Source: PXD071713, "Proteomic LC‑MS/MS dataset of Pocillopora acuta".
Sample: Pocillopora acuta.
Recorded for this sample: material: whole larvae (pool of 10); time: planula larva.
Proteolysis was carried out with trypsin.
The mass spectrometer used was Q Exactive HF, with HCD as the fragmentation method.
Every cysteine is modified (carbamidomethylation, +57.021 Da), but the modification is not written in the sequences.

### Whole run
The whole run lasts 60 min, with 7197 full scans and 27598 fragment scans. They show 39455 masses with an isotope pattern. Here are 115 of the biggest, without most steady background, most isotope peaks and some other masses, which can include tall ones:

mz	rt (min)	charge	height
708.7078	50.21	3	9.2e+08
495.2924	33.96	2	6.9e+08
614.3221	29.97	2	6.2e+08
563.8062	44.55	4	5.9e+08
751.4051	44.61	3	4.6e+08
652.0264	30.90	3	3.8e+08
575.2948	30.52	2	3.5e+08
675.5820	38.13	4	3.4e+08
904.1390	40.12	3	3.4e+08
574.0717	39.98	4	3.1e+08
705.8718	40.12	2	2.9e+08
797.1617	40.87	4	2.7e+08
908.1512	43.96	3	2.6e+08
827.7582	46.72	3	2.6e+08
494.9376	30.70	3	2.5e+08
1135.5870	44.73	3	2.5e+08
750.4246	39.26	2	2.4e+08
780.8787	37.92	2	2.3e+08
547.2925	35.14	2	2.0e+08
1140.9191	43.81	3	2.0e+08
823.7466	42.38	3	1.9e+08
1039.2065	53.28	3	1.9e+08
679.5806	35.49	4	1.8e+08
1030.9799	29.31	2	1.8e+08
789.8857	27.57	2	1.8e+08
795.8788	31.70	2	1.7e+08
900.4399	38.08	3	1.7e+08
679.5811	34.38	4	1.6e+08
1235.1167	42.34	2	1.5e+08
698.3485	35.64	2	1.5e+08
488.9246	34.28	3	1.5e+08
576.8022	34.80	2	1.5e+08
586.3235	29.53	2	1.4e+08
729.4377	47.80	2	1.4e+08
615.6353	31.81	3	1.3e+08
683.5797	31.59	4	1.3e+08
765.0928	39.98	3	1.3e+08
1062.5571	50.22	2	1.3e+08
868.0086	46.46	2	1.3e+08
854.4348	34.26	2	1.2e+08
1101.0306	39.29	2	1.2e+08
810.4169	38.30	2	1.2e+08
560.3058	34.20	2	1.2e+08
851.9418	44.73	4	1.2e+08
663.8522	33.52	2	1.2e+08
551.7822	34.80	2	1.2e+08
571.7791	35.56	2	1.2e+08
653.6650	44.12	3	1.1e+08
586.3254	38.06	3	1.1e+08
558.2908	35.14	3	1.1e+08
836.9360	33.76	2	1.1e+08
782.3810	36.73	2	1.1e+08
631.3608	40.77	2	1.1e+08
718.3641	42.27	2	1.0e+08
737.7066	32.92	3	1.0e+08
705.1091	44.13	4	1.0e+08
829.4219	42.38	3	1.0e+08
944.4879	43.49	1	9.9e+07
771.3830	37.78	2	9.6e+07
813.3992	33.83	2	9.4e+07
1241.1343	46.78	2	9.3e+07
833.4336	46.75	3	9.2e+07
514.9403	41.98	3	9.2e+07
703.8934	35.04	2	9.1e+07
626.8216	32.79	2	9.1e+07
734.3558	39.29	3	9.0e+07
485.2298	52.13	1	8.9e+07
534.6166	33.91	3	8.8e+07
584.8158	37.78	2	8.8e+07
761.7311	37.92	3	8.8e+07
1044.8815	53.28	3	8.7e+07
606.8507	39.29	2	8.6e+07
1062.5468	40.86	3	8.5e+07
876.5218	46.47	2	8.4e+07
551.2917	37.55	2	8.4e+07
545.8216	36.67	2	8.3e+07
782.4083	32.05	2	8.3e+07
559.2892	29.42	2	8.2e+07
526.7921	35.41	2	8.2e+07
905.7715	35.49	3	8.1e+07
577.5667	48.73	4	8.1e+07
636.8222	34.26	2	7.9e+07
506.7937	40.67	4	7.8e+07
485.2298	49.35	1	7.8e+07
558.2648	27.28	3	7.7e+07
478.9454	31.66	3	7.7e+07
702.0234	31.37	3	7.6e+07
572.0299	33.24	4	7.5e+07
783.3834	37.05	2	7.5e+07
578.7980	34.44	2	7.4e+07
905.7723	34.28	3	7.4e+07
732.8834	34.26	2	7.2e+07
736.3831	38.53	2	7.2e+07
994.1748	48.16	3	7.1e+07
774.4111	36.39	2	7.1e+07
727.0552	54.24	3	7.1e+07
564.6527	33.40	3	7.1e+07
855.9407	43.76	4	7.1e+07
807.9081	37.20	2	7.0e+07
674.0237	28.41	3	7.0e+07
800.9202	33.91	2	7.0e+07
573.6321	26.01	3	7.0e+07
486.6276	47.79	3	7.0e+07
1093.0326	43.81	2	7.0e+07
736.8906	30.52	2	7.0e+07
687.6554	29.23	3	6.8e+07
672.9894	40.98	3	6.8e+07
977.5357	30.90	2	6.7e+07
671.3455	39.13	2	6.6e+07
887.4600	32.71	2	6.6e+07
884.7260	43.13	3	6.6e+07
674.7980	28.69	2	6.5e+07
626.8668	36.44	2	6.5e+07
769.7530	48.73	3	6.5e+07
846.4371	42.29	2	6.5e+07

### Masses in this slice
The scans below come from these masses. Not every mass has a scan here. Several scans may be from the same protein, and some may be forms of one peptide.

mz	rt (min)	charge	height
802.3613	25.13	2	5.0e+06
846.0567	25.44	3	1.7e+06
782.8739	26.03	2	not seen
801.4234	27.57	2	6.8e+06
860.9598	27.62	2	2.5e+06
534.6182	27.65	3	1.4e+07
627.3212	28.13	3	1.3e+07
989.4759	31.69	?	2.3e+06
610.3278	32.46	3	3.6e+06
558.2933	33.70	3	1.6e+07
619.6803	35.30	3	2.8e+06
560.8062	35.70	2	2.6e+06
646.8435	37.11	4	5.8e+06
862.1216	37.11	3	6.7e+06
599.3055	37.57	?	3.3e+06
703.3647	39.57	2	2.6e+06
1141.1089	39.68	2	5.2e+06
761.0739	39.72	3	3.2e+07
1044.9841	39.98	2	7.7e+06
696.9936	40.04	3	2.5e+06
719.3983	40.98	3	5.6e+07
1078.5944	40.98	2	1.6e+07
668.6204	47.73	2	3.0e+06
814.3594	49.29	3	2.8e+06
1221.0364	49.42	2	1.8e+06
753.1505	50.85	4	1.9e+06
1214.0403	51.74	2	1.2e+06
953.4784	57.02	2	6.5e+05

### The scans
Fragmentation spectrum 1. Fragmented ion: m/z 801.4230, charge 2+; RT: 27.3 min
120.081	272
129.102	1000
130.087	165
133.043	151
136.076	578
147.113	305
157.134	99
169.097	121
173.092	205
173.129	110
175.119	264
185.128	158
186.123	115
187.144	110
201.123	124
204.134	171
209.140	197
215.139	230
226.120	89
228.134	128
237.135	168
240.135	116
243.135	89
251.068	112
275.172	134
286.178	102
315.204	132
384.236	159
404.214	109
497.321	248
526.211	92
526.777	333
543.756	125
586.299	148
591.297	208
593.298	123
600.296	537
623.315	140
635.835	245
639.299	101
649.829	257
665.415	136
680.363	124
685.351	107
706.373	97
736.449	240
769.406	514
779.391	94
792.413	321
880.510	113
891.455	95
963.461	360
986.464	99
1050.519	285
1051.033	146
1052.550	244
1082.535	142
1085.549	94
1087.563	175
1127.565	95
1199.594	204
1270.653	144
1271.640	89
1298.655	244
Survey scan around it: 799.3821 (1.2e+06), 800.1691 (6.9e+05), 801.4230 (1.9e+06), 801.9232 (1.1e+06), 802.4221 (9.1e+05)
Peaks accounted for: y1 +K = 147.113, y2 +G = 204.134, y3 +A = 275.172, y4 +E = 404.214, y10 = 1087.563, y13++ +SGK = 680.363, b2 +EL = 243.135, b10 = 1085.549, y1-H2O = 129.102, y1-NH3 = 130.087, y2-H2O = 186.123, a2 = 215.139, p-H2O++ = 792.413
Suggested sequence: ELSGKDINEVIEAGK
Confidence in the match: 0.99
Other contenders: n/a

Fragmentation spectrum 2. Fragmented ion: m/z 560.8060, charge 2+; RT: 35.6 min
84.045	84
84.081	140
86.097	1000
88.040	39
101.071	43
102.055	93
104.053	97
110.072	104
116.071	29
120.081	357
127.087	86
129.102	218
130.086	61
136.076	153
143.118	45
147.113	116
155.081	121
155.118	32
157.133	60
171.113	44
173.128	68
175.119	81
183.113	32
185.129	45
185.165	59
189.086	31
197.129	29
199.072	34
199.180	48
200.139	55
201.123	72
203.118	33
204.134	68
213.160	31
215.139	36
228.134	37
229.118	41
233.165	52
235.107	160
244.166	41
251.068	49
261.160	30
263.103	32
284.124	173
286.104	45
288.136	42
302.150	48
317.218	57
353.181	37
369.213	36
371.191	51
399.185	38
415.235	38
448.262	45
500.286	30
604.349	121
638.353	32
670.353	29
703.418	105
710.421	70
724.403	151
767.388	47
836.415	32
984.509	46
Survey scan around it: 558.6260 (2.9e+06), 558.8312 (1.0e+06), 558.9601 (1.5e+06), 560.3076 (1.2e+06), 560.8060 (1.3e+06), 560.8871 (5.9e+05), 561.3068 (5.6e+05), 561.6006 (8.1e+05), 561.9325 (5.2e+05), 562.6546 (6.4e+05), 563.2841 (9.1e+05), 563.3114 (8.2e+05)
Peaks accounted for: y1 +K = 147.113, y2 +G = 204.134, y3 +L = 317.218, y4 +M = 448.262, y6 +GV = 604.349, y7 +V = 703.418, y1-H2O = 129.102, y1-NH3 = 130.086, b2-H2O = 199.072, b3-H2O = 286.104, b4-H2O = 399.185, a1 = 102.055, a2 = 189.086, GVM internal = 288.136, E-H2O immonium = 84.045, K-NH3 immonium = 84.081, L/I immonium = 86.097, M immonium = 104.053
Suggested sequence: ESSIVGVMLGK at M+1
Confidence in the match: 0.99
Other contenders: n/a

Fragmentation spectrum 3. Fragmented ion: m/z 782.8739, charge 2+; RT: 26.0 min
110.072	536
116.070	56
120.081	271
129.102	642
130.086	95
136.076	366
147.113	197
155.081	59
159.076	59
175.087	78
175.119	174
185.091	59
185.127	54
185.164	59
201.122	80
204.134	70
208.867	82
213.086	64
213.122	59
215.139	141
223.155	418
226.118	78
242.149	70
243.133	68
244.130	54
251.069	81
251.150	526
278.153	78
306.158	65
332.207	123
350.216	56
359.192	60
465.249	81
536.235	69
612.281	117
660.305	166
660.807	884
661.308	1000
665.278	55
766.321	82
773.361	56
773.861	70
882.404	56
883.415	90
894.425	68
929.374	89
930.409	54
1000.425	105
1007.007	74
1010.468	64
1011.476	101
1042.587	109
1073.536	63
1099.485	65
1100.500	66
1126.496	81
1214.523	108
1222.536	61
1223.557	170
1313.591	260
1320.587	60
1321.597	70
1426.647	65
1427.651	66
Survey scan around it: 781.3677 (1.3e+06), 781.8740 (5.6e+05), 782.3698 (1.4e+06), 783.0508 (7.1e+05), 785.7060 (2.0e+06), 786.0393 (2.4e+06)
Peaks accounted for: y1 +K = 147.113, y2 +M = 278.153, y4 +EE = 536.235, y5 +E = 665.278, y6 +T = 766.321, y7 +Y = 929.374, y8 +A = 1000.425, y9 +V = 1099.485, y10 +D = 1214.523, y11 +V = 1313.591, b2 +HL = 251.150, b3 +V = 350.216, b4 +D = 465.249, y1-H2O = 129.102, y1-NH3 = 130.086, b3-H2O = 332.207, a2 = 223.155, p-H2O++ = 773.361, p-NH3++ = 773.861, H immonium = 110.072, Y immonium = 136.076
Suggested sequence: HLVDVAYTEEEMK at M+1
Confidence in the match: 0.99
Other contenders: n/a

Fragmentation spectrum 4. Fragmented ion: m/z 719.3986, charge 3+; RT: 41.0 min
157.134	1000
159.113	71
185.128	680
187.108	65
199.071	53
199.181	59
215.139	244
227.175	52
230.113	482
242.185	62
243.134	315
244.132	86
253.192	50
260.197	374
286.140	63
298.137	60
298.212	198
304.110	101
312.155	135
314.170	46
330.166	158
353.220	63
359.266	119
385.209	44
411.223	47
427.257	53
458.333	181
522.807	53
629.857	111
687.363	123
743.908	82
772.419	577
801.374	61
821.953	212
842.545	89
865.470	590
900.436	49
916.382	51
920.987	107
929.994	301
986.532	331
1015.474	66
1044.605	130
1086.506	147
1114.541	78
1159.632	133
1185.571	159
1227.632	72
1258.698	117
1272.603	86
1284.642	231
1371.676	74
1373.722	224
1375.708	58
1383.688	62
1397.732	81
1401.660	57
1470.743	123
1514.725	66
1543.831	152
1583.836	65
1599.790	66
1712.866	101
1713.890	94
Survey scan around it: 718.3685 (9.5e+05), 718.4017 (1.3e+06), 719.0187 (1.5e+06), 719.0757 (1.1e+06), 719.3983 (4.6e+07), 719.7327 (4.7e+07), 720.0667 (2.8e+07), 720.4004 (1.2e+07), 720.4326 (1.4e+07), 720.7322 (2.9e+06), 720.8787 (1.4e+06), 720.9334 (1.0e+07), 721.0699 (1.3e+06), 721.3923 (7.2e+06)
Peaks accounted for: y2 +IK = 260.197, y3 +V = 359.266, y4 +V = 458.333, y7 +RLD = 842.545, y9 +SD = 1044.605, y9++ = 522.807, y10 +D = 1159.632, y11 +V = 1258.698, y11++ = 629.857, y12 +D = 1373.722, y12++ = 687.363, y13++ +I = 743.908, y14 +G = 1543.831, y14++ = 772.419, y15++ +V = 821.953, y16++ +S = 865.470, y17++ +E = 929.994, y18++ +L = 986.532, b2 +AI = 185.128, b3 +L = 298.212, b4 +E = 427.257, b14 = 1470.743, b15 +L = 1583.836, y2-H2O = 242.185, y17-H2O++ = 920.987, a2 = 157.134, SV-CO internal = 159.113, SV internal = 187.108, IL-CO internal = 199.181, LE-CO internal = 215.139, IL internal = 227.175, LE internal = 243.134, GID internal = 286.140, LES-H2O internal = 312.155, DVV internal = 314.170, LES internal = 330.166, VGID internal = 385.209
Suggested sequence: AILESVGIDVDSDRLDVVIK
Confidence in the match: 0.99
Other contenders: n/a

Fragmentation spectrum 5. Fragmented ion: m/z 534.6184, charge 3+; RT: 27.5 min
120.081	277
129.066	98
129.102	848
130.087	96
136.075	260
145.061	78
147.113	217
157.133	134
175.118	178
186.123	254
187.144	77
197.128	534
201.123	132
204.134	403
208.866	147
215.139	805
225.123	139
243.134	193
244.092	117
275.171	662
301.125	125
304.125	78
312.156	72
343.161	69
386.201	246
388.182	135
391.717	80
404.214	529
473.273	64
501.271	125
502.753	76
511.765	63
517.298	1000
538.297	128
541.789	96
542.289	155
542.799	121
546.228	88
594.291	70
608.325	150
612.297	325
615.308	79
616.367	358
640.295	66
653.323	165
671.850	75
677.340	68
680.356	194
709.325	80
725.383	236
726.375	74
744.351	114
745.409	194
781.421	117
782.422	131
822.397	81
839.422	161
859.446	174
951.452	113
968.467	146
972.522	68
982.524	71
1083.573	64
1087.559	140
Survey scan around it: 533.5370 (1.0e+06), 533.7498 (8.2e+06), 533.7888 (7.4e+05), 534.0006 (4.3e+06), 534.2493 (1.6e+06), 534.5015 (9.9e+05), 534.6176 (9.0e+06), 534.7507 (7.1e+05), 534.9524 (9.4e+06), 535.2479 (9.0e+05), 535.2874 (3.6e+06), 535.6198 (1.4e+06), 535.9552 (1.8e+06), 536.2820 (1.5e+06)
Same neutral mass as scan 1, in a different charge state and at about the same time. The peaks in common include that scan's b2, y1, y2, y3, y4, y10 and y13++.
Peaks accounted for: y1 +K = 147.113, y2 +G = 204.134, y3 +A = 275.171, y4 +E = 404.214, y5 +I = 517.298, y6 +V = 616.367, y7 +E = 745.409, y8 +N = 859.446, y10 +DI = 1087.559, y11++ +K = 608.325, y13++ +SG = 680.356, b2 +EL = 243.134, y1-H2O = 129.102, y1-NH3 = 130.087, y2-H2O = 186.123, y4-H2O = 386.201, y13-NH3++ = 671.850, b2-H2O = 225.123, b3-H2O = 312.156, b6-H2O = 612.297, b7-H2O = 725.383, b8-H2O = 839.422, b9-H2O = 968.467, a2 = 215.139, AG internal = 129.066, SG internal = 145.061, LS internal = 201.123, NE internal = 244.092, DIN internal = 343.161, SGKD internal = 388.182
Suggested sequence: ELSGKDINEVIEAGK
Confidence in the match: 0.99
Other contenders: n/a
Further peaks fit a co-eluting peptide: YHSSAAGDEMTSLKDYVTR [z=4] - y1 = 175.118, y4 = 538.297, b5 = 546.228, y5 = 653.323, y6 = 781.421

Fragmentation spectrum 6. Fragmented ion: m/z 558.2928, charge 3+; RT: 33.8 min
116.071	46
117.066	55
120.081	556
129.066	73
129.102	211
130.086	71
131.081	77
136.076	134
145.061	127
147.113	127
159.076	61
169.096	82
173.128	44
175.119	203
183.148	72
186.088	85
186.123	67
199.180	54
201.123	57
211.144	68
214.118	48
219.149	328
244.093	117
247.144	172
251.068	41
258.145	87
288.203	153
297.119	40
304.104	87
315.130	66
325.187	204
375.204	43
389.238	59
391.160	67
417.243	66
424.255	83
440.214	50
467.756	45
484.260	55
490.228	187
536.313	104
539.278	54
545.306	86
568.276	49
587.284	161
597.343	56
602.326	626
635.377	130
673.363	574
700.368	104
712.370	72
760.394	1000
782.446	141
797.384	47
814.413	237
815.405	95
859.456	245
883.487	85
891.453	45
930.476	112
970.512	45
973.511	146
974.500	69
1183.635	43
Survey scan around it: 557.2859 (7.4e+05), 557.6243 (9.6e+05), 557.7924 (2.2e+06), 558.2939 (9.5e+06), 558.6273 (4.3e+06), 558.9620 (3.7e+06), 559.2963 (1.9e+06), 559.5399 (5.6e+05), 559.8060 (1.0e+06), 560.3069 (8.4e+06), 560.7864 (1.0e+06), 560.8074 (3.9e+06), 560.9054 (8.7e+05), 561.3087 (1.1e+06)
Peaks accounted for: no ion series assigned
Suggested sequence: no confident match

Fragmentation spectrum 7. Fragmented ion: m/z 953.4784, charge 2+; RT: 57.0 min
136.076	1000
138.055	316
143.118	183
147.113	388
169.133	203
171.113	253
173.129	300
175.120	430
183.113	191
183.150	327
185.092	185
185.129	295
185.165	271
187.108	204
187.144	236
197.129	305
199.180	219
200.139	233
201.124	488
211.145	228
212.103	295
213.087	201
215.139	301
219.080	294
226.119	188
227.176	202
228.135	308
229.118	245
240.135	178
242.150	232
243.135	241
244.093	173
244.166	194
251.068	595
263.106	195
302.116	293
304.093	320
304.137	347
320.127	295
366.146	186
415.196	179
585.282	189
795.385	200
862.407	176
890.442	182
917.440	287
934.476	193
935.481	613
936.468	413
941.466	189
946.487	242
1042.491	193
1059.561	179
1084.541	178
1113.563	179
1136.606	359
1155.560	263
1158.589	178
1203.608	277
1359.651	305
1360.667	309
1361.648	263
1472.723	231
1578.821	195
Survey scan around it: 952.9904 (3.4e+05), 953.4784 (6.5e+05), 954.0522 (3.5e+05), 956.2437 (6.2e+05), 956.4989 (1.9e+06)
Peaks accounted for: y1 +K = 147.113, y8 = 1042.491, y9 +L = 1155.560, y11 +GF = 1359.651, y12 +L = 1472.723, b2 +AM[+15.9949] = 219.080, b3 +T = 320.127, b3-H2O = 302.116, b4-H2O = 415.196, Y immonium = 136.076
Suggested sequence: AM[+15.9949]TILGFLTFASYYYK at M+1
Confidence in the match: 0.65
Other contenders: n/a

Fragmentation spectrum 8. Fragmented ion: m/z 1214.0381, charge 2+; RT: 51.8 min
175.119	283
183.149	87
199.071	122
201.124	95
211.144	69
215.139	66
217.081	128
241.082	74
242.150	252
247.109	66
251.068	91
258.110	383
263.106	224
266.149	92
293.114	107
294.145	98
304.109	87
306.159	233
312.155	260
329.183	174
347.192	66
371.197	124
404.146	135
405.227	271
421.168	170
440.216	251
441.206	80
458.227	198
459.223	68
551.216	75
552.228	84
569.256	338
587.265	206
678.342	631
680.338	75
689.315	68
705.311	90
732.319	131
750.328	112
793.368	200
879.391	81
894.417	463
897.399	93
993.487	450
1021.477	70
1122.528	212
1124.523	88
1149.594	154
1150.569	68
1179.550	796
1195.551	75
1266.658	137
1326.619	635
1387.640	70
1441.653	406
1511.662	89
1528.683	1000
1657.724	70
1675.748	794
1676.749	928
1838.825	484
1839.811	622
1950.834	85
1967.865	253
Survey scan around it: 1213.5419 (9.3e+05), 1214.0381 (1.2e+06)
Peaks accounted for: y1 +R = 175.119, y2 +M = 306.159, y3 +V = 405.227, y5 +CI = 678.342, y6 +D = 793.368, y7 +T = 894.417, y8 +V = 993.487, y9 +E = 1122.528, y10 +G = 1179.550, y11 +F = 1326.619, y12 +D = 1441.653, y13 +S = 1528.683, y14 +F = 1675.748, y15 +Y = 1838.825, y16 +E = 1967.865, b2 +ES = 217.081, b4 +LQ = 458.227, b5 +E = 587.265, b6 +Y = 750.328, b7 +F = 897.399, y13-NH3 = 1511.662, y14-H2O = 1657.724, y16-NH3 = 1950.834, b2-H2O = 199.071, b3-H2O = 312.155, b4-H2O = 440.216, b5-H2O = 569.256, b6-H2O = 732.319, b7-H2O = 879.391, SL internal = 201.124, LQ internal = 242.150, QE internal = 258.110, EY internal = 293.114, SLQ internal = 329.183, y14 isotope = 1676.749
Suggested sequence: ESLQEYFSDFGEVTDCIVMR at M+2
Confidence in the match: 0.99
Other contenders: n/a

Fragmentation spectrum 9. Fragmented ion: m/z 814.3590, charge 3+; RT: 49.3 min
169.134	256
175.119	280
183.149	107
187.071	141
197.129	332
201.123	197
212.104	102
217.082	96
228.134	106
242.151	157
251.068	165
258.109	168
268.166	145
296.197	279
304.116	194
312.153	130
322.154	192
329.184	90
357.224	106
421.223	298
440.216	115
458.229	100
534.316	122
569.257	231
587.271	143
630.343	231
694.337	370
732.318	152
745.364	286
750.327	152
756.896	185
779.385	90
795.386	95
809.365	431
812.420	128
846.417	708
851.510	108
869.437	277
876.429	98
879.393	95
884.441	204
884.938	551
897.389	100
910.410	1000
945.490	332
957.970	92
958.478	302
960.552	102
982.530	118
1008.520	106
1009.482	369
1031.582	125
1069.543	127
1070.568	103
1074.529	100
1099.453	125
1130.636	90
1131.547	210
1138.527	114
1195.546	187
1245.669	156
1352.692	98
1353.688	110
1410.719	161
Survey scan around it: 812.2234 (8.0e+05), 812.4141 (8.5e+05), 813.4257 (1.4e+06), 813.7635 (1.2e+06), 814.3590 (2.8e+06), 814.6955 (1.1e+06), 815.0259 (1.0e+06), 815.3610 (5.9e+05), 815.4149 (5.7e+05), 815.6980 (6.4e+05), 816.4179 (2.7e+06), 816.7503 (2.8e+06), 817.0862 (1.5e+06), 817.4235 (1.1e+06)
Peaks accounted for: y1 +R = 175.119, y2 +M[+15.9949] = 322.154, y3 +V = 421.223, y4 +I = 534.316, y5 +C = 694.337, y6 +D = 809.365, y7 +T = 910.410, y8 +V = 1009.482, y9 +E = 1138.527, y10 +G = 1195.546, b2 +ES = 217.082, b4 +LQ = 458.229, b5 +E = 587.271, b6 +Y = 750.327, b7 +F = 897.389, b9 +SD = 1099.453, y3-CH4SO = 357.224, y5-CH4SO = 630.343, y6-CH4SO = 745.364, y7-CH4SO = 846.417, y9-CH4SO = 1074.529, y10-CH4SO = 1131.547, b3-H2O = 312.153, b4-H2O = 440.216, b5-H2O = 569.257, b6-H2O = 732.318, b7-H2O = 879.393, SLQ internal = 329.184
Suggested sequence: ESLQEYFSDFGEVTDCIVM[+15.9949]R
Confidence in the match: 0.99
Other contenders: n/a

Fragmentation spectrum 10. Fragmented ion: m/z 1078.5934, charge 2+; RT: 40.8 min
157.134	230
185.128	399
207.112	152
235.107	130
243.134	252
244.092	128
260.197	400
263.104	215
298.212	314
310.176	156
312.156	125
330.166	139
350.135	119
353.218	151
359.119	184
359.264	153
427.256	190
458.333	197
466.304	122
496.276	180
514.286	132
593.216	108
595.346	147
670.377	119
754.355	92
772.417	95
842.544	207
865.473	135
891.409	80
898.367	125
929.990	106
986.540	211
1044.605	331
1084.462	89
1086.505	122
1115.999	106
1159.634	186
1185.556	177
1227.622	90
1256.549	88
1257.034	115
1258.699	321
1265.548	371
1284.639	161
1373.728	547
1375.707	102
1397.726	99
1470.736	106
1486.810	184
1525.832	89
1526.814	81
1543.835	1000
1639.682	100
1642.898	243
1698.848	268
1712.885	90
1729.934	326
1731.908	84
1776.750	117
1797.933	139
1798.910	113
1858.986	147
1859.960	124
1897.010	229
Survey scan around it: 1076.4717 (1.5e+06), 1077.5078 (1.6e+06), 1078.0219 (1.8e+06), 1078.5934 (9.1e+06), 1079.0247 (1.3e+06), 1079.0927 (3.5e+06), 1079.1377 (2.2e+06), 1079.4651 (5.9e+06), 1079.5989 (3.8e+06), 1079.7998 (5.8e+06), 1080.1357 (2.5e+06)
Same neutral mass as scan 4, at another charge and at about the same time. The peaks in common include that scan's y10, y11, y12, y14, y14++, y16++, y17++ and y18++.
Peaks accounted for: y2 +IK = 260.197, y3 +V = 359.264, y4 +V = 458.333, y7 +RLD = 842.544, y9 +SD = 1044.605, y10 +D = 1159.634, y11 +V = 1258.699, y12 +D = 1373.728, y13 +I = 1486.810, y14 +G = 1543.835, y14++ = 772.417, y15 +V = 1642.898, y16 +S = 1729.934, y16++ = 865.473, y17 +E = 1858.986, y17++ = 929.990, y18++ +L = 986.540, b2 +AI = 185.128, b3 +L = 298.212, b4 +E = 427.256, b5 +S = 514.286, b7 +VG = 670.377, b14 = 1470.736, b16 +LD = 1698.848, b17 +V = 1797.933, y14-H2O = 1525.832, y14-NH3 = 1526.814, b5-H2O = 496.276, b6-H2O = 595.346, a2 = 157.134, LE internal = 243.134, LES-H2O internal = 312.156, LES internal = 330.166
Suggested sequence: AILESVGIDVDSDRLDVVIK
Confidence in the match: 0.99
Other contenders: n/a

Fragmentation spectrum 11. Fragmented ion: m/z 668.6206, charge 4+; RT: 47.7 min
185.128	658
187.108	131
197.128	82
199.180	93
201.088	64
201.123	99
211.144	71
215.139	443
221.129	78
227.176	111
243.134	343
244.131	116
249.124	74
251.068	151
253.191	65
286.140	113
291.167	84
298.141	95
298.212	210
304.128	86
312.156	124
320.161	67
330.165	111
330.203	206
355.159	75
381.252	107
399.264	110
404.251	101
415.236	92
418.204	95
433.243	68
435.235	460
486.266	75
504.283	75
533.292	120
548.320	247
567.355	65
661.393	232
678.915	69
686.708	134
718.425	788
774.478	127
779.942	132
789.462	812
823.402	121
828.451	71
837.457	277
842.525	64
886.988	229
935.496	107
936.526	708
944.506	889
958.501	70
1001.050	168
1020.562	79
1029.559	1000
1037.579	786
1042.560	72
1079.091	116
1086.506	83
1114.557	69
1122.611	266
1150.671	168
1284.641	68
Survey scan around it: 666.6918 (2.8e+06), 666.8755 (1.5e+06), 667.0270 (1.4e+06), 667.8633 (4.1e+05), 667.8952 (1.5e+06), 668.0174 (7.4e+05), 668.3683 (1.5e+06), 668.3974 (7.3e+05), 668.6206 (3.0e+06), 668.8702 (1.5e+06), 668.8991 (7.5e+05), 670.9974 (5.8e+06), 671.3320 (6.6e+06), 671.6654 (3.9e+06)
Peaks accounted for: y3 +SGK = 291.167, y4 +L = 404.251, y5 +E = 533.292, y6 +K = 661.393, y7 +I = 774.478, y12++ = 678.915, y14++ +SD = 779.942, y15++ +D = 837.457, y16++ +V = 886.988, y17++ +D = 944.506, y18++ +I = 1001.050, y19++ +G = 1029.559, y19+++ = 686.708, y20++ +V = 1079.091, y21++ +S = 1122.611, b2 +AI = 185.128, b3 +L = 298.212, y2-NH3 = 187.108, y15-H2O++ = 828.451, y17-H2O++ = 935.496, y19-H2O++ = 1020.562, SVG internal = 244.131, GID internal = 286.140, LES-H2O internal = 312.156, LES internal = 330.165
Suggested sequence: AILESVGIDVDSDRLDVVIKELSGK at M+1
Confidence in the match: 0.99
Other contenders: n/a

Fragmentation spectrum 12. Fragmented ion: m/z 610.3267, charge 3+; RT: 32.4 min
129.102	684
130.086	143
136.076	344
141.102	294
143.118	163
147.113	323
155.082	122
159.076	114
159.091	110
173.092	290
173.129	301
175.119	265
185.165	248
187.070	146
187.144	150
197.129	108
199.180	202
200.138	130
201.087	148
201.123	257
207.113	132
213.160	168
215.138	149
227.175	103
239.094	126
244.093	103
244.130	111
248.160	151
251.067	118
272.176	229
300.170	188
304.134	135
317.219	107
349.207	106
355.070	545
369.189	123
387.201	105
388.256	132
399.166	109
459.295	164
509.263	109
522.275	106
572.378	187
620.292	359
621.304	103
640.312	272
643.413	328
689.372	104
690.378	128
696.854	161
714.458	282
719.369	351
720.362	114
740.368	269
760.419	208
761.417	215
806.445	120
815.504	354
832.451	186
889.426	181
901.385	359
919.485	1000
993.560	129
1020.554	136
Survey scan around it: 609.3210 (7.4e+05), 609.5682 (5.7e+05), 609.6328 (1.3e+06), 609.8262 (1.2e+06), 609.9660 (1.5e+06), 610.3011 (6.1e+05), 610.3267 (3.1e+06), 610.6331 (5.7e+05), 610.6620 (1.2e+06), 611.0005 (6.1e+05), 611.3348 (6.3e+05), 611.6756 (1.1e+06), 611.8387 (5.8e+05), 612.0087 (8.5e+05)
Peaks accounted for: y1 +K = 147.113, y3 +GL = 317.219, y4 +A = 388.256, y5 +A = 459.295, y6 +I = 572.378, y7 +A = 643.413, y8 +A = 714.458, y9 +T = 815.504, b8 = 901.385, y1-H2O = 129.102, y1-NH3 = 130.086, b12-H2O++ = 620.292, TAA internal = 244.130
Suggested sequence: AGEEEKQEITAAIAAGLK
Confidence in the match: 0.99
Other contenders: n/a

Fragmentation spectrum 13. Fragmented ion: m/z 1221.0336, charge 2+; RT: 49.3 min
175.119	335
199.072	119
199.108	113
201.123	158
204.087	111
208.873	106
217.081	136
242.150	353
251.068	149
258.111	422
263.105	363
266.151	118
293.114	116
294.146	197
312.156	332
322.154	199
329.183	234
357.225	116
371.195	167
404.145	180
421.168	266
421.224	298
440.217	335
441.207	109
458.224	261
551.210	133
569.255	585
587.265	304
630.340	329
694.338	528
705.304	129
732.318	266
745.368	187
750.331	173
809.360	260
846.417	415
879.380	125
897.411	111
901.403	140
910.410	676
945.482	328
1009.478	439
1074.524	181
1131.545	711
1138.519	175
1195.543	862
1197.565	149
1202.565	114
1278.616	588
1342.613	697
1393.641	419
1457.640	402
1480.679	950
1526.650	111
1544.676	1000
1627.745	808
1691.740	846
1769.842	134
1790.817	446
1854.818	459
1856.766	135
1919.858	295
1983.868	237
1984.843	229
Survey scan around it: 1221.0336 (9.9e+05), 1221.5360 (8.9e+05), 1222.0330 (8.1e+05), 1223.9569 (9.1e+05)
Same neutral mass as scan 9, in a different charge state and at about the same time. Shared peaks include that scan's y2, y3, y5, y6, y7, y8, y9 and y10.
Peaks accounted for: y1 +R = 175.119, y2 +M[+15.9949] = 322.154, y3 +V = 421.224, y5 +CI = 694.338, y6 +D = 809.360, y7 +T = 910.410, y8 +V = 1009.478, y9 +E = 1138.519, y10 +G = 1195.543, y11 +F = 1342.613, y12 +D = 1457.640, y13 +S = 1544.676, y14 +F = 1691.740, y15 +Y = 1854.818, y16 +E = 1983.868, b2 +ES = 217.081, b4 +LQ = 458.224, b5 +E = 587.265, b6 +Y = 750.331, b7 +F = 897.411, y3-CH4SO = 357.225, y5-CH4SO = 630.340, y6-CH4SO = 745.368, y7-CH4SO = 846.417, y8-CH4SO = 945.482, y9-CH4SO = 1074.524, y10-CH4SO = 1131.545, y11-CH4SO = 1278.616, y12-CH4SO = 1393.641, y13-CH4SO = 1480.679, y13-H2O = 1526.650, y14-CH4SO = 1627.745, y15-CH4SO = 1790.817, y16-CH4SO = 1919.858, b2-H2O = 199.072, b3-H2O = 312.156, b4-H2O = 440.217, b5-H2O = 569.255, b6-H2O = 732.318, b7-H2O = 879.380, SL internal = 201.123, LQ internal = 242.150, QE internal = 258.111, DF internal = 263.105, EY internal = 293.114, SLQ internal = 329.183, LQE internal = 371.195
Suggested sequence: ESLQEYFSDFGEVTDCIVM[+15.9949]R
Confidence in the match: 0.99
Other contenders: n/a

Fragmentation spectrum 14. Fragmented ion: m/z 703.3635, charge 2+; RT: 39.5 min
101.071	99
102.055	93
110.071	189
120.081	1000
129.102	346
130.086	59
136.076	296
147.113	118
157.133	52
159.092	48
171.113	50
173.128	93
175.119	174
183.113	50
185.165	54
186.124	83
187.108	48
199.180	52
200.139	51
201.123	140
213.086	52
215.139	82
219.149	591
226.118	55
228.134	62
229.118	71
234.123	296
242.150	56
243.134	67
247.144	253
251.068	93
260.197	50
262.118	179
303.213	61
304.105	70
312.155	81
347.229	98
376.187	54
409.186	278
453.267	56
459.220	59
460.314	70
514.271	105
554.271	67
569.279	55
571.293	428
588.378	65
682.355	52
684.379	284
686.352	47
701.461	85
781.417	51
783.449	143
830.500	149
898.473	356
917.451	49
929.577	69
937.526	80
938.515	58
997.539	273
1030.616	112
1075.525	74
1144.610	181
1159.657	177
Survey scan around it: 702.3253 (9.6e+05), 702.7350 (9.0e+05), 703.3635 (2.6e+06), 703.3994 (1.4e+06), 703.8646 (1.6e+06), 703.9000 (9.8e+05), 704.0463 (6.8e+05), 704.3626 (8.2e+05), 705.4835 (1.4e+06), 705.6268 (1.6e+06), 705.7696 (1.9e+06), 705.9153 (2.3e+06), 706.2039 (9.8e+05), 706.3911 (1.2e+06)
Peaks accounted for: y1 +R = 175.119, y4 +PNQ = 514.271, y5 +G = 571.293, y6 +L = 684.379, y7 +V = 783.449, y8 +D = 898.473, y9 +V = 997.539, y10 +F = 1144.610, b2 +NF = 262.118, b3 +F = 409.186, y5-NH3 = 554.271, a2 = 234.123, LG internal = 171.113, Q immonium = 101.071, F immonium = 120.081
Suggested sequence: NFFVDVLGPNQR
Confidence in the match: 0.99
Other contenders: n/a
Further peaks fit a co-eluting peptide: FVETVELQISLK [z=2] - y1 = 147.113, b2 = 247.144, y2 = 260.197, y3 = 347.229, b3 = 376.187, y4 = 460.314, y7 = 830.500, y9 = 1030.616, y10 = 1159.657

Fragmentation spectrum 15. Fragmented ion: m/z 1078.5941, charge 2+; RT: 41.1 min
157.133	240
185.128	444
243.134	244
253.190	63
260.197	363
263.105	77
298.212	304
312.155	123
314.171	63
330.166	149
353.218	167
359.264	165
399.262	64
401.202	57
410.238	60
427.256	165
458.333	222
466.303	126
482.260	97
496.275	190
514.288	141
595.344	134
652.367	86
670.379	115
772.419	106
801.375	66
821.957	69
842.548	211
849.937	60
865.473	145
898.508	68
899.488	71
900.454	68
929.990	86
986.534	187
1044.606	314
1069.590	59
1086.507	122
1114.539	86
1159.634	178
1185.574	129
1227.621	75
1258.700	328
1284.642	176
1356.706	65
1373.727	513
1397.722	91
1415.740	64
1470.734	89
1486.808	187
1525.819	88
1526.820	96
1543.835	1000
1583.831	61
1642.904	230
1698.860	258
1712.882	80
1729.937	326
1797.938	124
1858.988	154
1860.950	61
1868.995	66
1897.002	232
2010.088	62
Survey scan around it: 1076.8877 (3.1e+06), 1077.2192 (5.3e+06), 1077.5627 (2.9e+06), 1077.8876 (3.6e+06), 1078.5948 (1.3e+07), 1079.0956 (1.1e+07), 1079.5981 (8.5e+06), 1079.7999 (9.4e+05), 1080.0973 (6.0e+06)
Same neutral mass as scan 4, in a different charge state and at about the same time. The peaks in common include that scan's y11, y12, y14, y14++, y15++, y16++, y17++ and y18++.
Peaks accounted for: y2 +IK = 260.197, y3 +V = 359.264, y4 +V = 458.333, y7 +RLD = 842.548, y9 +SD = 1044.606, y10 +D = 1159.634, y11 +V = 1258.700, y12 +D = 1373.727, y13 +I = 1486.808, y14 +G = 1543.835, y14++ = 772.419, y15 +V = 1642.904, y15++ = 821.957, y16 +S = 1729.937, y16++ = 865.473, y17 +E = 1858.988, y17++ = 929.990, y18++ +L = 986.534, b2 +AI = 185.128, b3 +L = 298.212, b4 +E = 427.256, b5 +S = 514.288, b7 +VG = 670.379, b14 = 1470.734, b15 +L = 1583.831, b16 +D = 1698.860, b16++ = 849.937, b17 +V = 1797.938, b18 +V = 1897.002, b19 +I = 2010.088, y12-NH3 = 1356.706, y14-H2O = 1525.819, y14-NH3 = 1526.820, b5-H2O = 496.275, b6-H2O = 595.344, b7-H2O = 652.367, a2 = 157.133, a4 = 399.262, a18 = 1868.995, p-H2O++ = 1069.590, LE internal = 243.134, LES-H2O internal = 312.155, DVV internal = 314.171, LES internal = 330.166
Suggested sequence: AILESVGIDVDSDRLDVVIK
Confidence in the match: 0.99
Other contenders: n/a

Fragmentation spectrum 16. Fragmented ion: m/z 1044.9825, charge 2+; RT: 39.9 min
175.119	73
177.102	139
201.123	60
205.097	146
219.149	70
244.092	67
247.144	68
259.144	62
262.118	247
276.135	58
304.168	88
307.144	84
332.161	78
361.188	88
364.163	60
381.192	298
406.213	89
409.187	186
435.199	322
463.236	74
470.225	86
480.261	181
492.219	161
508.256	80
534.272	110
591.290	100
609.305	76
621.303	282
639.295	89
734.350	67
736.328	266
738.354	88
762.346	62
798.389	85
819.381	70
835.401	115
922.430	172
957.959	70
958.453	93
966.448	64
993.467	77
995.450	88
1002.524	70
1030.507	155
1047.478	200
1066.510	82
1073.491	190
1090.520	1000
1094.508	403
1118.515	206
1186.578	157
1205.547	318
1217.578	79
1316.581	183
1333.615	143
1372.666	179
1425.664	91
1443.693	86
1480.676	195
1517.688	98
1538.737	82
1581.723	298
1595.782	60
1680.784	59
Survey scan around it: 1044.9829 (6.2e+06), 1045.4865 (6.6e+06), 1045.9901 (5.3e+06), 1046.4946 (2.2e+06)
Peaks accounted for: y3 +CQK = 435.199, y4 +V = 534.272, y5 +S = 621.303, y6 +D = 736.328, y7 +V = 835.401, y8 +S = 922.430, y9 +A = 993.467, y10 +P = 1090.520, y11 +D = 1205.547, y12 +Q = 1333.615, y13 +F = 1480.676, y14 +T = 1581.723, y15 +V = 1680.784, b2 +GF = 205.097, b3 +G = 262.118, b4 +F = 409.187, b5 +V = 508.256, b6 +T = 609.305, y10-NH3 = 1073.491, y12-NH3 = 1316.581, b6-H2O = 591.290, b7-H2O = 738.354, a2 = 177.102, a4 = 381.192, a5 = 480.261, VT internal = 201.123, FV-CO internal = 219.149, QD internal = 244.092, FV internal = 247.144, FQ internal = 276.135, GFV internal = 304.168, PASVD internal = 470.225
Suggested sequence: GFGFVTFQDPASVDSVCQK
Confidence in the match: 0.90
Other contenders: n/a

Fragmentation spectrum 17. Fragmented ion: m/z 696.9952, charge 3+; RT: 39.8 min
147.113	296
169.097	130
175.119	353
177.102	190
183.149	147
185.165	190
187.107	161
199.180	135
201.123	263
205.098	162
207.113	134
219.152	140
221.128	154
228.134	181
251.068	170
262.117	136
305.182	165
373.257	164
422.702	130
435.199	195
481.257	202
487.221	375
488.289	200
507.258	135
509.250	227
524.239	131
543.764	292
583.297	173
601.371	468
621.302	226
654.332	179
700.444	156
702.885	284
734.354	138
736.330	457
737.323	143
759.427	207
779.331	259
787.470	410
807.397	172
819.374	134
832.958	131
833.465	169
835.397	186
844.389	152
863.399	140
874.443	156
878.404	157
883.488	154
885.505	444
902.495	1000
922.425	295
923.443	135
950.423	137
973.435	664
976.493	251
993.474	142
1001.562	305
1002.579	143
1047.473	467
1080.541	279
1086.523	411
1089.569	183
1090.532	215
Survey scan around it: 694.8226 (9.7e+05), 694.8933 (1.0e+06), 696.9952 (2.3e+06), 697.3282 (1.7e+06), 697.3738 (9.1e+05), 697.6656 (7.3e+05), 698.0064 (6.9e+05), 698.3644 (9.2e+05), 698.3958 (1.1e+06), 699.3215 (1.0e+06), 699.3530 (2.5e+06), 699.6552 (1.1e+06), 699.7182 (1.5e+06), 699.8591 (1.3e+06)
Same neutral mass as scan 16, at another charge and at about the same time. Recurring here: that scan's b3, y3, y5, y6, y7, y8, y9 and y10.
Peaks accounted for: y1 +K = 147.113, y3 +CQ = 435.199, y5 +SV = 621.302, y6 +D = 736.330, y7 +V = 835.397, y8 +S = 922.425, y9 +A = 993.474, y10 +P = 1090.532, b2 +GF = 205.098, b3 +G = 262.117, a2 = 177.102
Suggested sequence: GFGFVTFQDPASVDSVCQK
Confidence in the match: 0.99
Other contenders: n/a

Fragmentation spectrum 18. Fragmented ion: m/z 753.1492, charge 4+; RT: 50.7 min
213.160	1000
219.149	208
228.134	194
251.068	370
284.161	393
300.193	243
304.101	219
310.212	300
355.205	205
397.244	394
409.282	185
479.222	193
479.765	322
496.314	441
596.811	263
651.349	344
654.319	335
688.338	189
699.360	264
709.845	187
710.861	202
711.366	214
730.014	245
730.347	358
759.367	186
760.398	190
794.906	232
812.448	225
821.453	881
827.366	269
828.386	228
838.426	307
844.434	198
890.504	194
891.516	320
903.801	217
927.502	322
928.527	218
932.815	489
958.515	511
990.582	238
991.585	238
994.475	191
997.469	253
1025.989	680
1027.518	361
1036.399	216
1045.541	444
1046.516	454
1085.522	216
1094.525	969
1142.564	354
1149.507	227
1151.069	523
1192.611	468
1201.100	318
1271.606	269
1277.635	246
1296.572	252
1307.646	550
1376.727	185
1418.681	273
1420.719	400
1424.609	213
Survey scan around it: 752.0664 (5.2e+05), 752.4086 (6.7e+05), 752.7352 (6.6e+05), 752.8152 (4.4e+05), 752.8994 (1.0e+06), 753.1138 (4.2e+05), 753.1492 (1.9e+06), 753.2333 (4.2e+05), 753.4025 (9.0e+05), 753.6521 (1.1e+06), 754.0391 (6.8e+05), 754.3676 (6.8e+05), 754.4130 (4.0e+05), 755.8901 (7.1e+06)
Peaks accounted for: y5 = 651.349, y7 +GL = 821.453, y8 +H = 958.515, y8++ = 479.765, y9 +S = 1045.541, y10 +F = 1192.611, y10++ = 596.811, y11 +D = 1307.646, y11++ = 654.319, y12 +I = 1420.719, y12++ = 710.861, y13++ +V = 760.398, y17++ = 997.469, y18++ +G = 1025.989, y19++ +H = 1094.525, y19+++ = 730.014, y20++ +I = 1151.069, y22+++ +LV = 838.426, y24+++ +PV = 903.801, y25+++ +S = 932.815, b2 +IV = 213.160, b3 +S = 300.193, b4 +P = 397.244, b5 +V = 496.314, y9-H2O = 1027.518, y19-H2O++ = 1085.522, y20-NH3++ = 1142.564, VSP internal = 284.161, PVL internal = 310.212, PVLV internal = 409.282, y12++ isotope = 711.366, y19+++ isotope = 730.347
Suggested sequence: IVSPVLVIHGTEDEVIDFSHGLAIYER at M+1
Confidence in the match: 0.99
Other contenders: n/a

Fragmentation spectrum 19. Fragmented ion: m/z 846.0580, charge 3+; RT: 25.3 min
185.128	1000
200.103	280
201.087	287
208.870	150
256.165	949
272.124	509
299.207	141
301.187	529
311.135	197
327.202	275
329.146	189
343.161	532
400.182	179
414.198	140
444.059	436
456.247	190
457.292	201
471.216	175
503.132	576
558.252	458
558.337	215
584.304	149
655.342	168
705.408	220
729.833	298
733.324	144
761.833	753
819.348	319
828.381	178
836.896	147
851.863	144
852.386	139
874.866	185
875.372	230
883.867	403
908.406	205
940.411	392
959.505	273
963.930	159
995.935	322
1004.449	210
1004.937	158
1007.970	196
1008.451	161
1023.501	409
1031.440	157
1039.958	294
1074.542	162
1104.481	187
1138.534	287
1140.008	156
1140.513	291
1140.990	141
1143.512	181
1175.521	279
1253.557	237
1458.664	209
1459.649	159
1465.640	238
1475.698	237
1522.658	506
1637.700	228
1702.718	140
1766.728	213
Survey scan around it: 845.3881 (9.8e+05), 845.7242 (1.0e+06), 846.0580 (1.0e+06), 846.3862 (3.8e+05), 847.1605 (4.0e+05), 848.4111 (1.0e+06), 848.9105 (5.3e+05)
Peaks accounted for: y3 +PGK = 301.187, y4 +R = 457.292, y5 +T = 558.337, y6 +F = 705.408, y21++ = 1140.008, y22++ +A = 1175.521, b2 +AI = 185.128, b3 +A = 256.165, y21++ isotope = 1140.513
Suggested sequence: AIASEAQIEDGPDDDGNMFTRPGK at M+2
Confidence in the match: 0.90
Other contenders: n/a

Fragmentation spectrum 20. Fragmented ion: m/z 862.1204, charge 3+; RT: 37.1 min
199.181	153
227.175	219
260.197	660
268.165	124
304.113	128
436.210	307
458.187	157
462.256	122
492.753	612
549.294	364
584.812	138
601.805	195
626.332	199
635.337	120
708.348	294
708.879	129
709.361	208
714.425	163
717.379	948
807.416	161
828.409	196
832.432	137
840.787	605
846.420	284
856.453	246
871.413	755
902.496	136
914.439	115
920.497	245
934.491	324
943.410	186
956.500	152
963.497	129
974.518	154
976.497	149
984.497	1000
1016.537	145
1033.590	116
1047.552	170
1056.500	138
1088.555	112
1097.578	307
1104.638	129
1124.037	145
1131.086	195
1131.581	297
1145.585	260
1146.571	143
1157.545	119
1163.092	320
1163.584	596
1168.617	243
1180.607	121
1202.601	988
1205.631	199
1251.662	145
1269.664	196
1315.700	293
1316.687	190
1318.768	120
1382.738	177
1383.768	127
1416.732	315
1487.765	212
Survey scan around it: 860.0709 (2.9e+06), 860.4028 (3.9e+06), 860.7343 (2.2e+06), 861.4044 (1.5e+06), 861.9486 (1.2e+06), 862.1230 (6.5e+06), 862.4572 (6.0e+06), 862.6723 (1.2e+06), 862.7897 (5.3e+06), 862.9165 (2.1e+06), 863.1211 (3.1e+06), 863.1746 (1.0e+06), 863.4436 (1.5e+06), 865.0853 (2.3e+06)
Peaks accounted for: y2 +IK = 260.197, y4 +SD = 462.256, y7 +PSA = 717.379, y8 +E = 846.420, y9 +K = 974.518, y10 +N = 1088.555, y11 +G = 1145.585, y12 +G = 1202.601, y12++ = 601.805, y14 +TL = 1416.732, y15 +A = 1487.765, b6 = 708.348, b7 +Y = 871.413, b7++ = 436.210, b8 +L = 984.497, b8++ = 492.753, b9 +L = 1097.578, b9++ = 549.294, b10 +A = 1168.617, b10++ = 584.812, b11 +T = 1269.664, b11++ = 635.337, b12 +L = 1382.738, b17++ = 934.491, y8-H2O = 828.409, y9-H2O = 956.500, b7-CH4SO = 807.416, b8-CH4SO = 920.497, b11-H2O = 1251.662, b11-H2O++ = 626.332, p-CH4SO+++ = 840.787, LL-CO internal = 199.181, LL internal = 227.175, PSASD internal = 458.187
Suggested sequence: M[+15.9949]RYVAAYLLATLGGNKEPSASDIK
Confidence in the match: 0.99
Other contenders: n/a

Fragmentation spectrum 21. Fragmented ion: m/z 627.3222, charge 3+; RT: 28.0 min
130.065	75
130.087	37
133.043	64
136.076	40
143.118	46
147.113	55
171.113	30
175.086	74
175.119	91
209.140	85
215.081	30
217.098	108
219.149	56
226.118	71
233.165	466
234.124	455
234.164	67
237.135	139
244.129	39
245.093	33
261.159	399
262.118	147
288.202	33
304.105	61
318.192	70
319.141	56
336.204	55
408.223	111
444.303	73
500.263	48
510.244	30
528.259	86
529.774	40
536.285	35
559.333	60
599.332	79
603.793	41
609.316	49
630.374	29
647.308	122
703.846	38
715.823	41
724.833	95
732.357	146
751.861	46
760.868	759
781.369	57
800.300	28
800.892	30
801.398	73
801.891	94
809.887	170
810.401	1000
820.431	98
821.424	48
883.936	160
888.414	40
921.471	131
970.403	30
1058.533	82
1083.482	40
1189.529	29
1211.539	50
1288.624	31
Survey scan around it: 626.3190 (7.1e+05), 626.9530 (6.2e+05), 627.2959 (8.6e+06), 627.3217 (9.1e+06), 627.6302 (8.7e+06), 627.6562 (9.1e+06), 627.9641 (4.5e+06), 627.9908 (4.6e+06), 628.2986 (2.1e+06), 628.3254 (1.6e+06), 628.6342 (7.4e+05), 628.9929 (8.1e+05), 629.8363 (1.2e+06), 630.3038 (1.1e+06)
Peaks accounted for: y1 +R = 175.119, y3 +LR = 444.303, y4 +D = 559.333, y10++ = 603.793, y11++ +S = 647.308, y12++ +L = 703.846, y13++ +G = 732.357, y14++ +G = 760.868, y15++ +V = 810.401, y16++ +F = 883.936, b2 +IF = 261.159, y14-H2O++ = 751.861, y15-H2O++ = 801.398, y15-NH3++ = 801.891, a2 = 233.165, GL-CO internal = 143.118, GL internal = 171.113
Suggested sequence: IFVGGLSSNTTEDDLRR
Confidence in the match: 0.99
Other contenders: n/a
Further peaks fit a co-eluting peptide: NFGLCTEHTGNLQFNK [z=3] - y1 = 147.113, b2 = 262.118, b3 = 319.141, y3 = 408.223, y4 = 536.285, y7 = 820.431, y9 = 1058.533, y11 = 1288.624

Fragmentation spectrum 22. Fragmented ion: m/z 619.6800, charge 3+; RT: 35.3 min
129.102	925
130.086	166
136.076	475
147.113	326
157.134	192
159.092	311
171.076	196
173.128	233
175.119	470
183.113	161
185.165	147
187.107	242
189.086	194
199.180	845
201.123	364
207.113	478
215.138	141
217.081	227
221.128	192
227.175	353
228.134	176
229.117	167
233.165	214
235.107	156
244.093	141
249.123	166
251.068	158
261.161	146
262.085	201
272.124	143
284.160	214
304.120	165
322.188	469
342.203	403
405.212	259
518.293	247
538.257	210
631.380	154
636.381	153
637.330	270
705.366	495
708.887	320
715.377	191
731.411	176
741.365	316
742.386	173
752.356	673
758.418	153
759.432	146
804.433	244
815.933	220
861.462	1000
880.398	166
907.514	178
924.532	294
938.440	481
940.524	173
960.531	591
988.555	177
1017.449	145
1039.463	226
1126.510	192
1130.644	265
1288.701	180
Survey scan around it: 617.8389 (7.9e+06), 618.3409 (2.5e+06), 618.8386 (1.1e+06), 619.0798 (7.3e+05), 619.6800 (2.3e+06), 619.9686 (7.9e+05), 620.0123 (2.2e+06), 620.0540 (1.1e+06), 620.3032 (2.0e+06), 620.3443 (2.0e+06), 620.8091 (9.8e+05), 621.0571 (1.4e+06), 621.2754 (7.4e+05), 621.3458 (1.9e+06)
Peaks accounted for: y1 +R = 175.119, y5 = 705.366, y6 +V = 804.433, y7 +G = 861.462, y8 +V = 960.531, y10 +GL = 1130.644, y12 +GT = 1288.701, y14++ +GA = 708.887, y15++ +V = 758.418, y16++ +D = 815.933, b2 +IL = 227.175, b3 +D = 342.203, a2 = 199.180, VGA internal = 228.134, DVG internal = 272.124
Suggested sequence: ILDVGAGTGLVGVELCKR
Confidence in the match: 0.99
Other contenders: n/a

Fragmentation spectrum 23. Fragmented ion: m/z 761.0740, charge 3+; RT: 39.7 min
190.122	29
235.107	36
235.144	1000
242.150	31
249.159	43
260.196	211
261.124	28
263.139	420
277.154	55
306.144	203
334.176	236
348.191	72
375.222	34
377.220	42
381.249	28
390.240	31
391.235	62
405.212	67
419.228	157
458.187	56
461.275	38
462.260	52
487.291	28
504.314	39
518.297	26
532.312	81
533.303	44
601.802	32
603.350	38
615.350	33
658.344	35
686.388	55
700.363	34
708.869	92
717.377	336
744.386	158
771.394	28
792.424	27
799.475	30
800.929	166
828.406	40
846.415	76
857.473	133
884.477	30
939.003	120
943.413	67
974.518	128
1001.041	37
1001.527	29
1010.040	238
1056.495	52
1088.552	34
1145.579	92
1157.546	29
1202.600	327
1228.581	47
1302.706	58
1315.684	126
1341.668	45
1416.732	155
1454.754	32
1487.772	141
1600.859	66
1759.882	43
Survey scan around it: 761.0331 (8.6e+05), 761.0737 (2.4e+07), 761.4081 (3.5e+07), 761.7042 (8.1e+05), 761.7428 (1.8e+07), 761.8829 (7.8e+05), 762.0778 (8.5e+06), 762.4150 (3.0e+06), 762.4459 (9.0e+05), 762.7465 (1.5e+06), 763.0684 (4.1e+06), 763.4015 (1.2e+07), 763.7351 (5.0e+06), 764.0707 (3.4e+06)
Against scan 20, this peptide measures about 303.14 Da lighter. Shared peaks include that scan's y8, y9, y10, y11, y12, y12++, y14 and y15. Moved by the same mass: that scan's b6 to 405.212 (b4 here).
Peaks accounted for: y2 +IK = 260.196, y3 +D = 375.222, y4 +S = 462.260, y7 +PSA = 717.377, y8 +E = 846.415, y9 +K = 974.518, y10 +N = 1088.552, y11 +G = 1145.579, y12 +G = 1202.600, y12++ = 601.802, y13 +L = 1315.684, y13++ = 658.344, y14 +T = 1416.732, y14++ = 708.869, y15 +A = 1487.772, y15++ = 744.386, y16 +L = 1600.859, y16++ = 800.929, y17++ +L = 857.473, y18++ +Y = 939.003, y20++ +AA = 1010.040, b2 +YV = 263.139, b3 +A = 334.176, b4 +A = 405.212, y8-H2O = 828.406, y20-H2O++ = 1001.041, y20-NH3++ = 1001.527, a2 = 235.144, a4 = 377.220, AY internal = 235.107, VAA internal = 242.150, YL-CO internal = 249.159, YL internal = 277.154, AAY internal = 306.144, AYL internal = 348.191, YLL internal = 390.240, AAYL internal = 419.228, PSASD internal = 458.187, AYLL internal = 461.275
Suggested sequence: YVAAYLLATLGGNKEPSASDIK
Confidence in the match: 0.99
Other contenders: n/a

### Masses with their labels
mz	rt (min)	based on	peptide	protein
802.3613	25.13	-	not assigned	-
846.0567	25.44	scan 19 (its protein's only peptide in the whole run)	AIASEAQIEDGPDDDGNMFTRPGK at M+2	Cytochrome c1, heme protein, mitochondrial (A0A3M6UD76) (rests on one peptide)
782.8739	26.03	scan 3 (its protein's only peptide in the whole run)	HLVDVAYTEEEMK at M+1	Cytochrome c1, heme protein, mitochondrial (A0A3M6UD76) (rests on one peptide)
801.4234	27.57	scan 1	ELSGKDINEVIEAGK	Large ribosomal subunit protein P2 (A0A3M6UKY9)
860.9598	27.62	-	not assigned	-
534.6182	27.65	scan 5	ELSGKDINEVIEAGK	Large ribosomal subunit protein P2 (A0A3M6UKY9)
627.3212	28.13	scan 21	IFVGGLSSNTTEDDLRR	RRM domain-containing protein (A0A3M6UR09)
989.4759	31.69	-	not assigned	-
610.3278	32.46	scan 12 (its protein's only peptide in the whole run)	AGEEEKQEITAAIAAGLK	Enoyl reductase (ER) domain-containing protein (A0A3M6TZK8) (rests on one peptide)
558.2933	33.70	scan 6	not assigned	-
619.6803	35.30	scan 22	ILDVGAGTGLVGVELCKR	Methyltransferase type 11 domain-containing protein (A0A3M6V0F3)
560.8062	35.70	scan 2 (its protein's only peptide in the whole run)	ESSIVGVMLGK at M+1	Enoyl reductase (ER) domain-containing protein (A0A3M6TZK8) (rests on one peptide)
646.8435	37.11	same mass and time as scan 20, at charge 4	M[+15.9949]RYVAAYLLATLGGNKEPSASDIK	Large ribosomal subunit protein P2 (A0A3M6UKY9)
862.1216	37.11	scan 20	M[+15.9949]RYVAAYLLATLGGNKEPSASDIK	Large ribosomal subunit protein P2 (A0A3M6UKY9)
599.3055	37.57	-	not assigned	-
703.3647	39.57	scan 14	NFFVDVLGPNQR	Methyltransferase type 11 domain-containing protein (A0A3M6V0F3)
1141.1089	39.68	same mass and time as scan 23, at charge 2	YVAAYLLATLGGNKEPSASDIK	Large ribosomal subunit protein P2 (A0A3M6UKY9)
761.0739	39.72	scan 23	YVAAYLLATLGGNKEPSASDIK	Large ribosomal subunit protein P2 (A0A3M6UKY9)
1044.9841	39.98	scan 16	GFGFVTFQDPASVDSVCQK	RRM domain-containing protein (A0A3M6UR09)
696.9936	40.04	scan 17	GFGFVTFQDPASVDSVCQK	RRM domain-containing protein (A0A3M6UR09)
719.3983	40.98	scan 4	AILESVGIDVDSDRLDVVIK	Large ribosomal subunit protein P2 (A0A3M6UKY9)
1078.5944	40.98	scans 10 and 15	AILESVGIDVDSDRLDVVIK	Large ribosomal subunit protein P2 (A0A3M6UKY9)
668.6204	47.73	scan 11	AILESVGIDVDSDRLDVVIKELSGK at M+1	Large ribosomal subunit protein P2 (A0A3M6UKY9)
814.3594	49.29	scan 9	ESLQEYFSDFGEVTDCIVM[+15.9949]R	RRM domain-containing protein (A0A3M6UR09)
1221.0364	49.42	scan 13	ESLQEYFSDFGEVTDCIVM[+15.9949]R	RRM domain-containing protein (A0A3M6UR09)
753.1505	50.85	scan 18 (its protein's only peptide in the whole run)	IVSPVLVIHGTEDEVIDFSHGLAIYER at M+1	palmitoyl-protein hydrolase (A0A3M6TMV2) (rests on one peptide)
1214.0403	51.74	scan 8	ESLQEYFSDFGEVTDCIVMR at M+2	RRM domain-containing protein (A0A3M6UR09)
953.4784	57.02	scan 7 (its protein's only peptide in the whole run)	AM[+15.9949]TILGFLTFASYYYK at M+1 (uncertain)	Cytochrome c1, heme protein, mitochondrial (A0A3M6UD76), if the peptide is right (rests on one peptide)

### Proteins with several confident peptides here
- Scans 1, 4, 5, 10, 11, 15, 20 and 23: 5 peptides of Large ribosomal subunit protein P2 (pdam_00016913, A0A3M6UKY9, Pocillopora damicornis). These scans cover residues 1-59 of its 115 residues.
- Scans 2 and 12: 2 peptides of Enoyl reductase (ER) domain-containing protein (pdam_00007654, A0A3M6TZK8, Pocillopora damicornis). These scans cover residues 267-295 of its 333 residues.
- Scans 3 and 19: 2 peptides of Cytochrome c1, heme protein, mitochondrial (pdam_00018807, A0A3M6UD76, Pocillopora damicornis). These scans cover residues 114-150 of its 319 residues. Scan 7 may belong here too.
- Scans 8, 9, 13, 16, 17 and 21: 3 peptides of RRM domain-containing protein (pdam_00010383, A0A3M6UR09, Pocillopora damicornis). These scans cover residues 31-50, 99-117 and 162-178 of its 448 residues.
- Scans 14 and 22: 2 peptides of Methyltransferase type 11 domain-containing protein (pdam_00013051, A0A3M6V0F3, Pocillopora damicornis). These scans cover residues 63-80 and 106-117 of its 214 residues.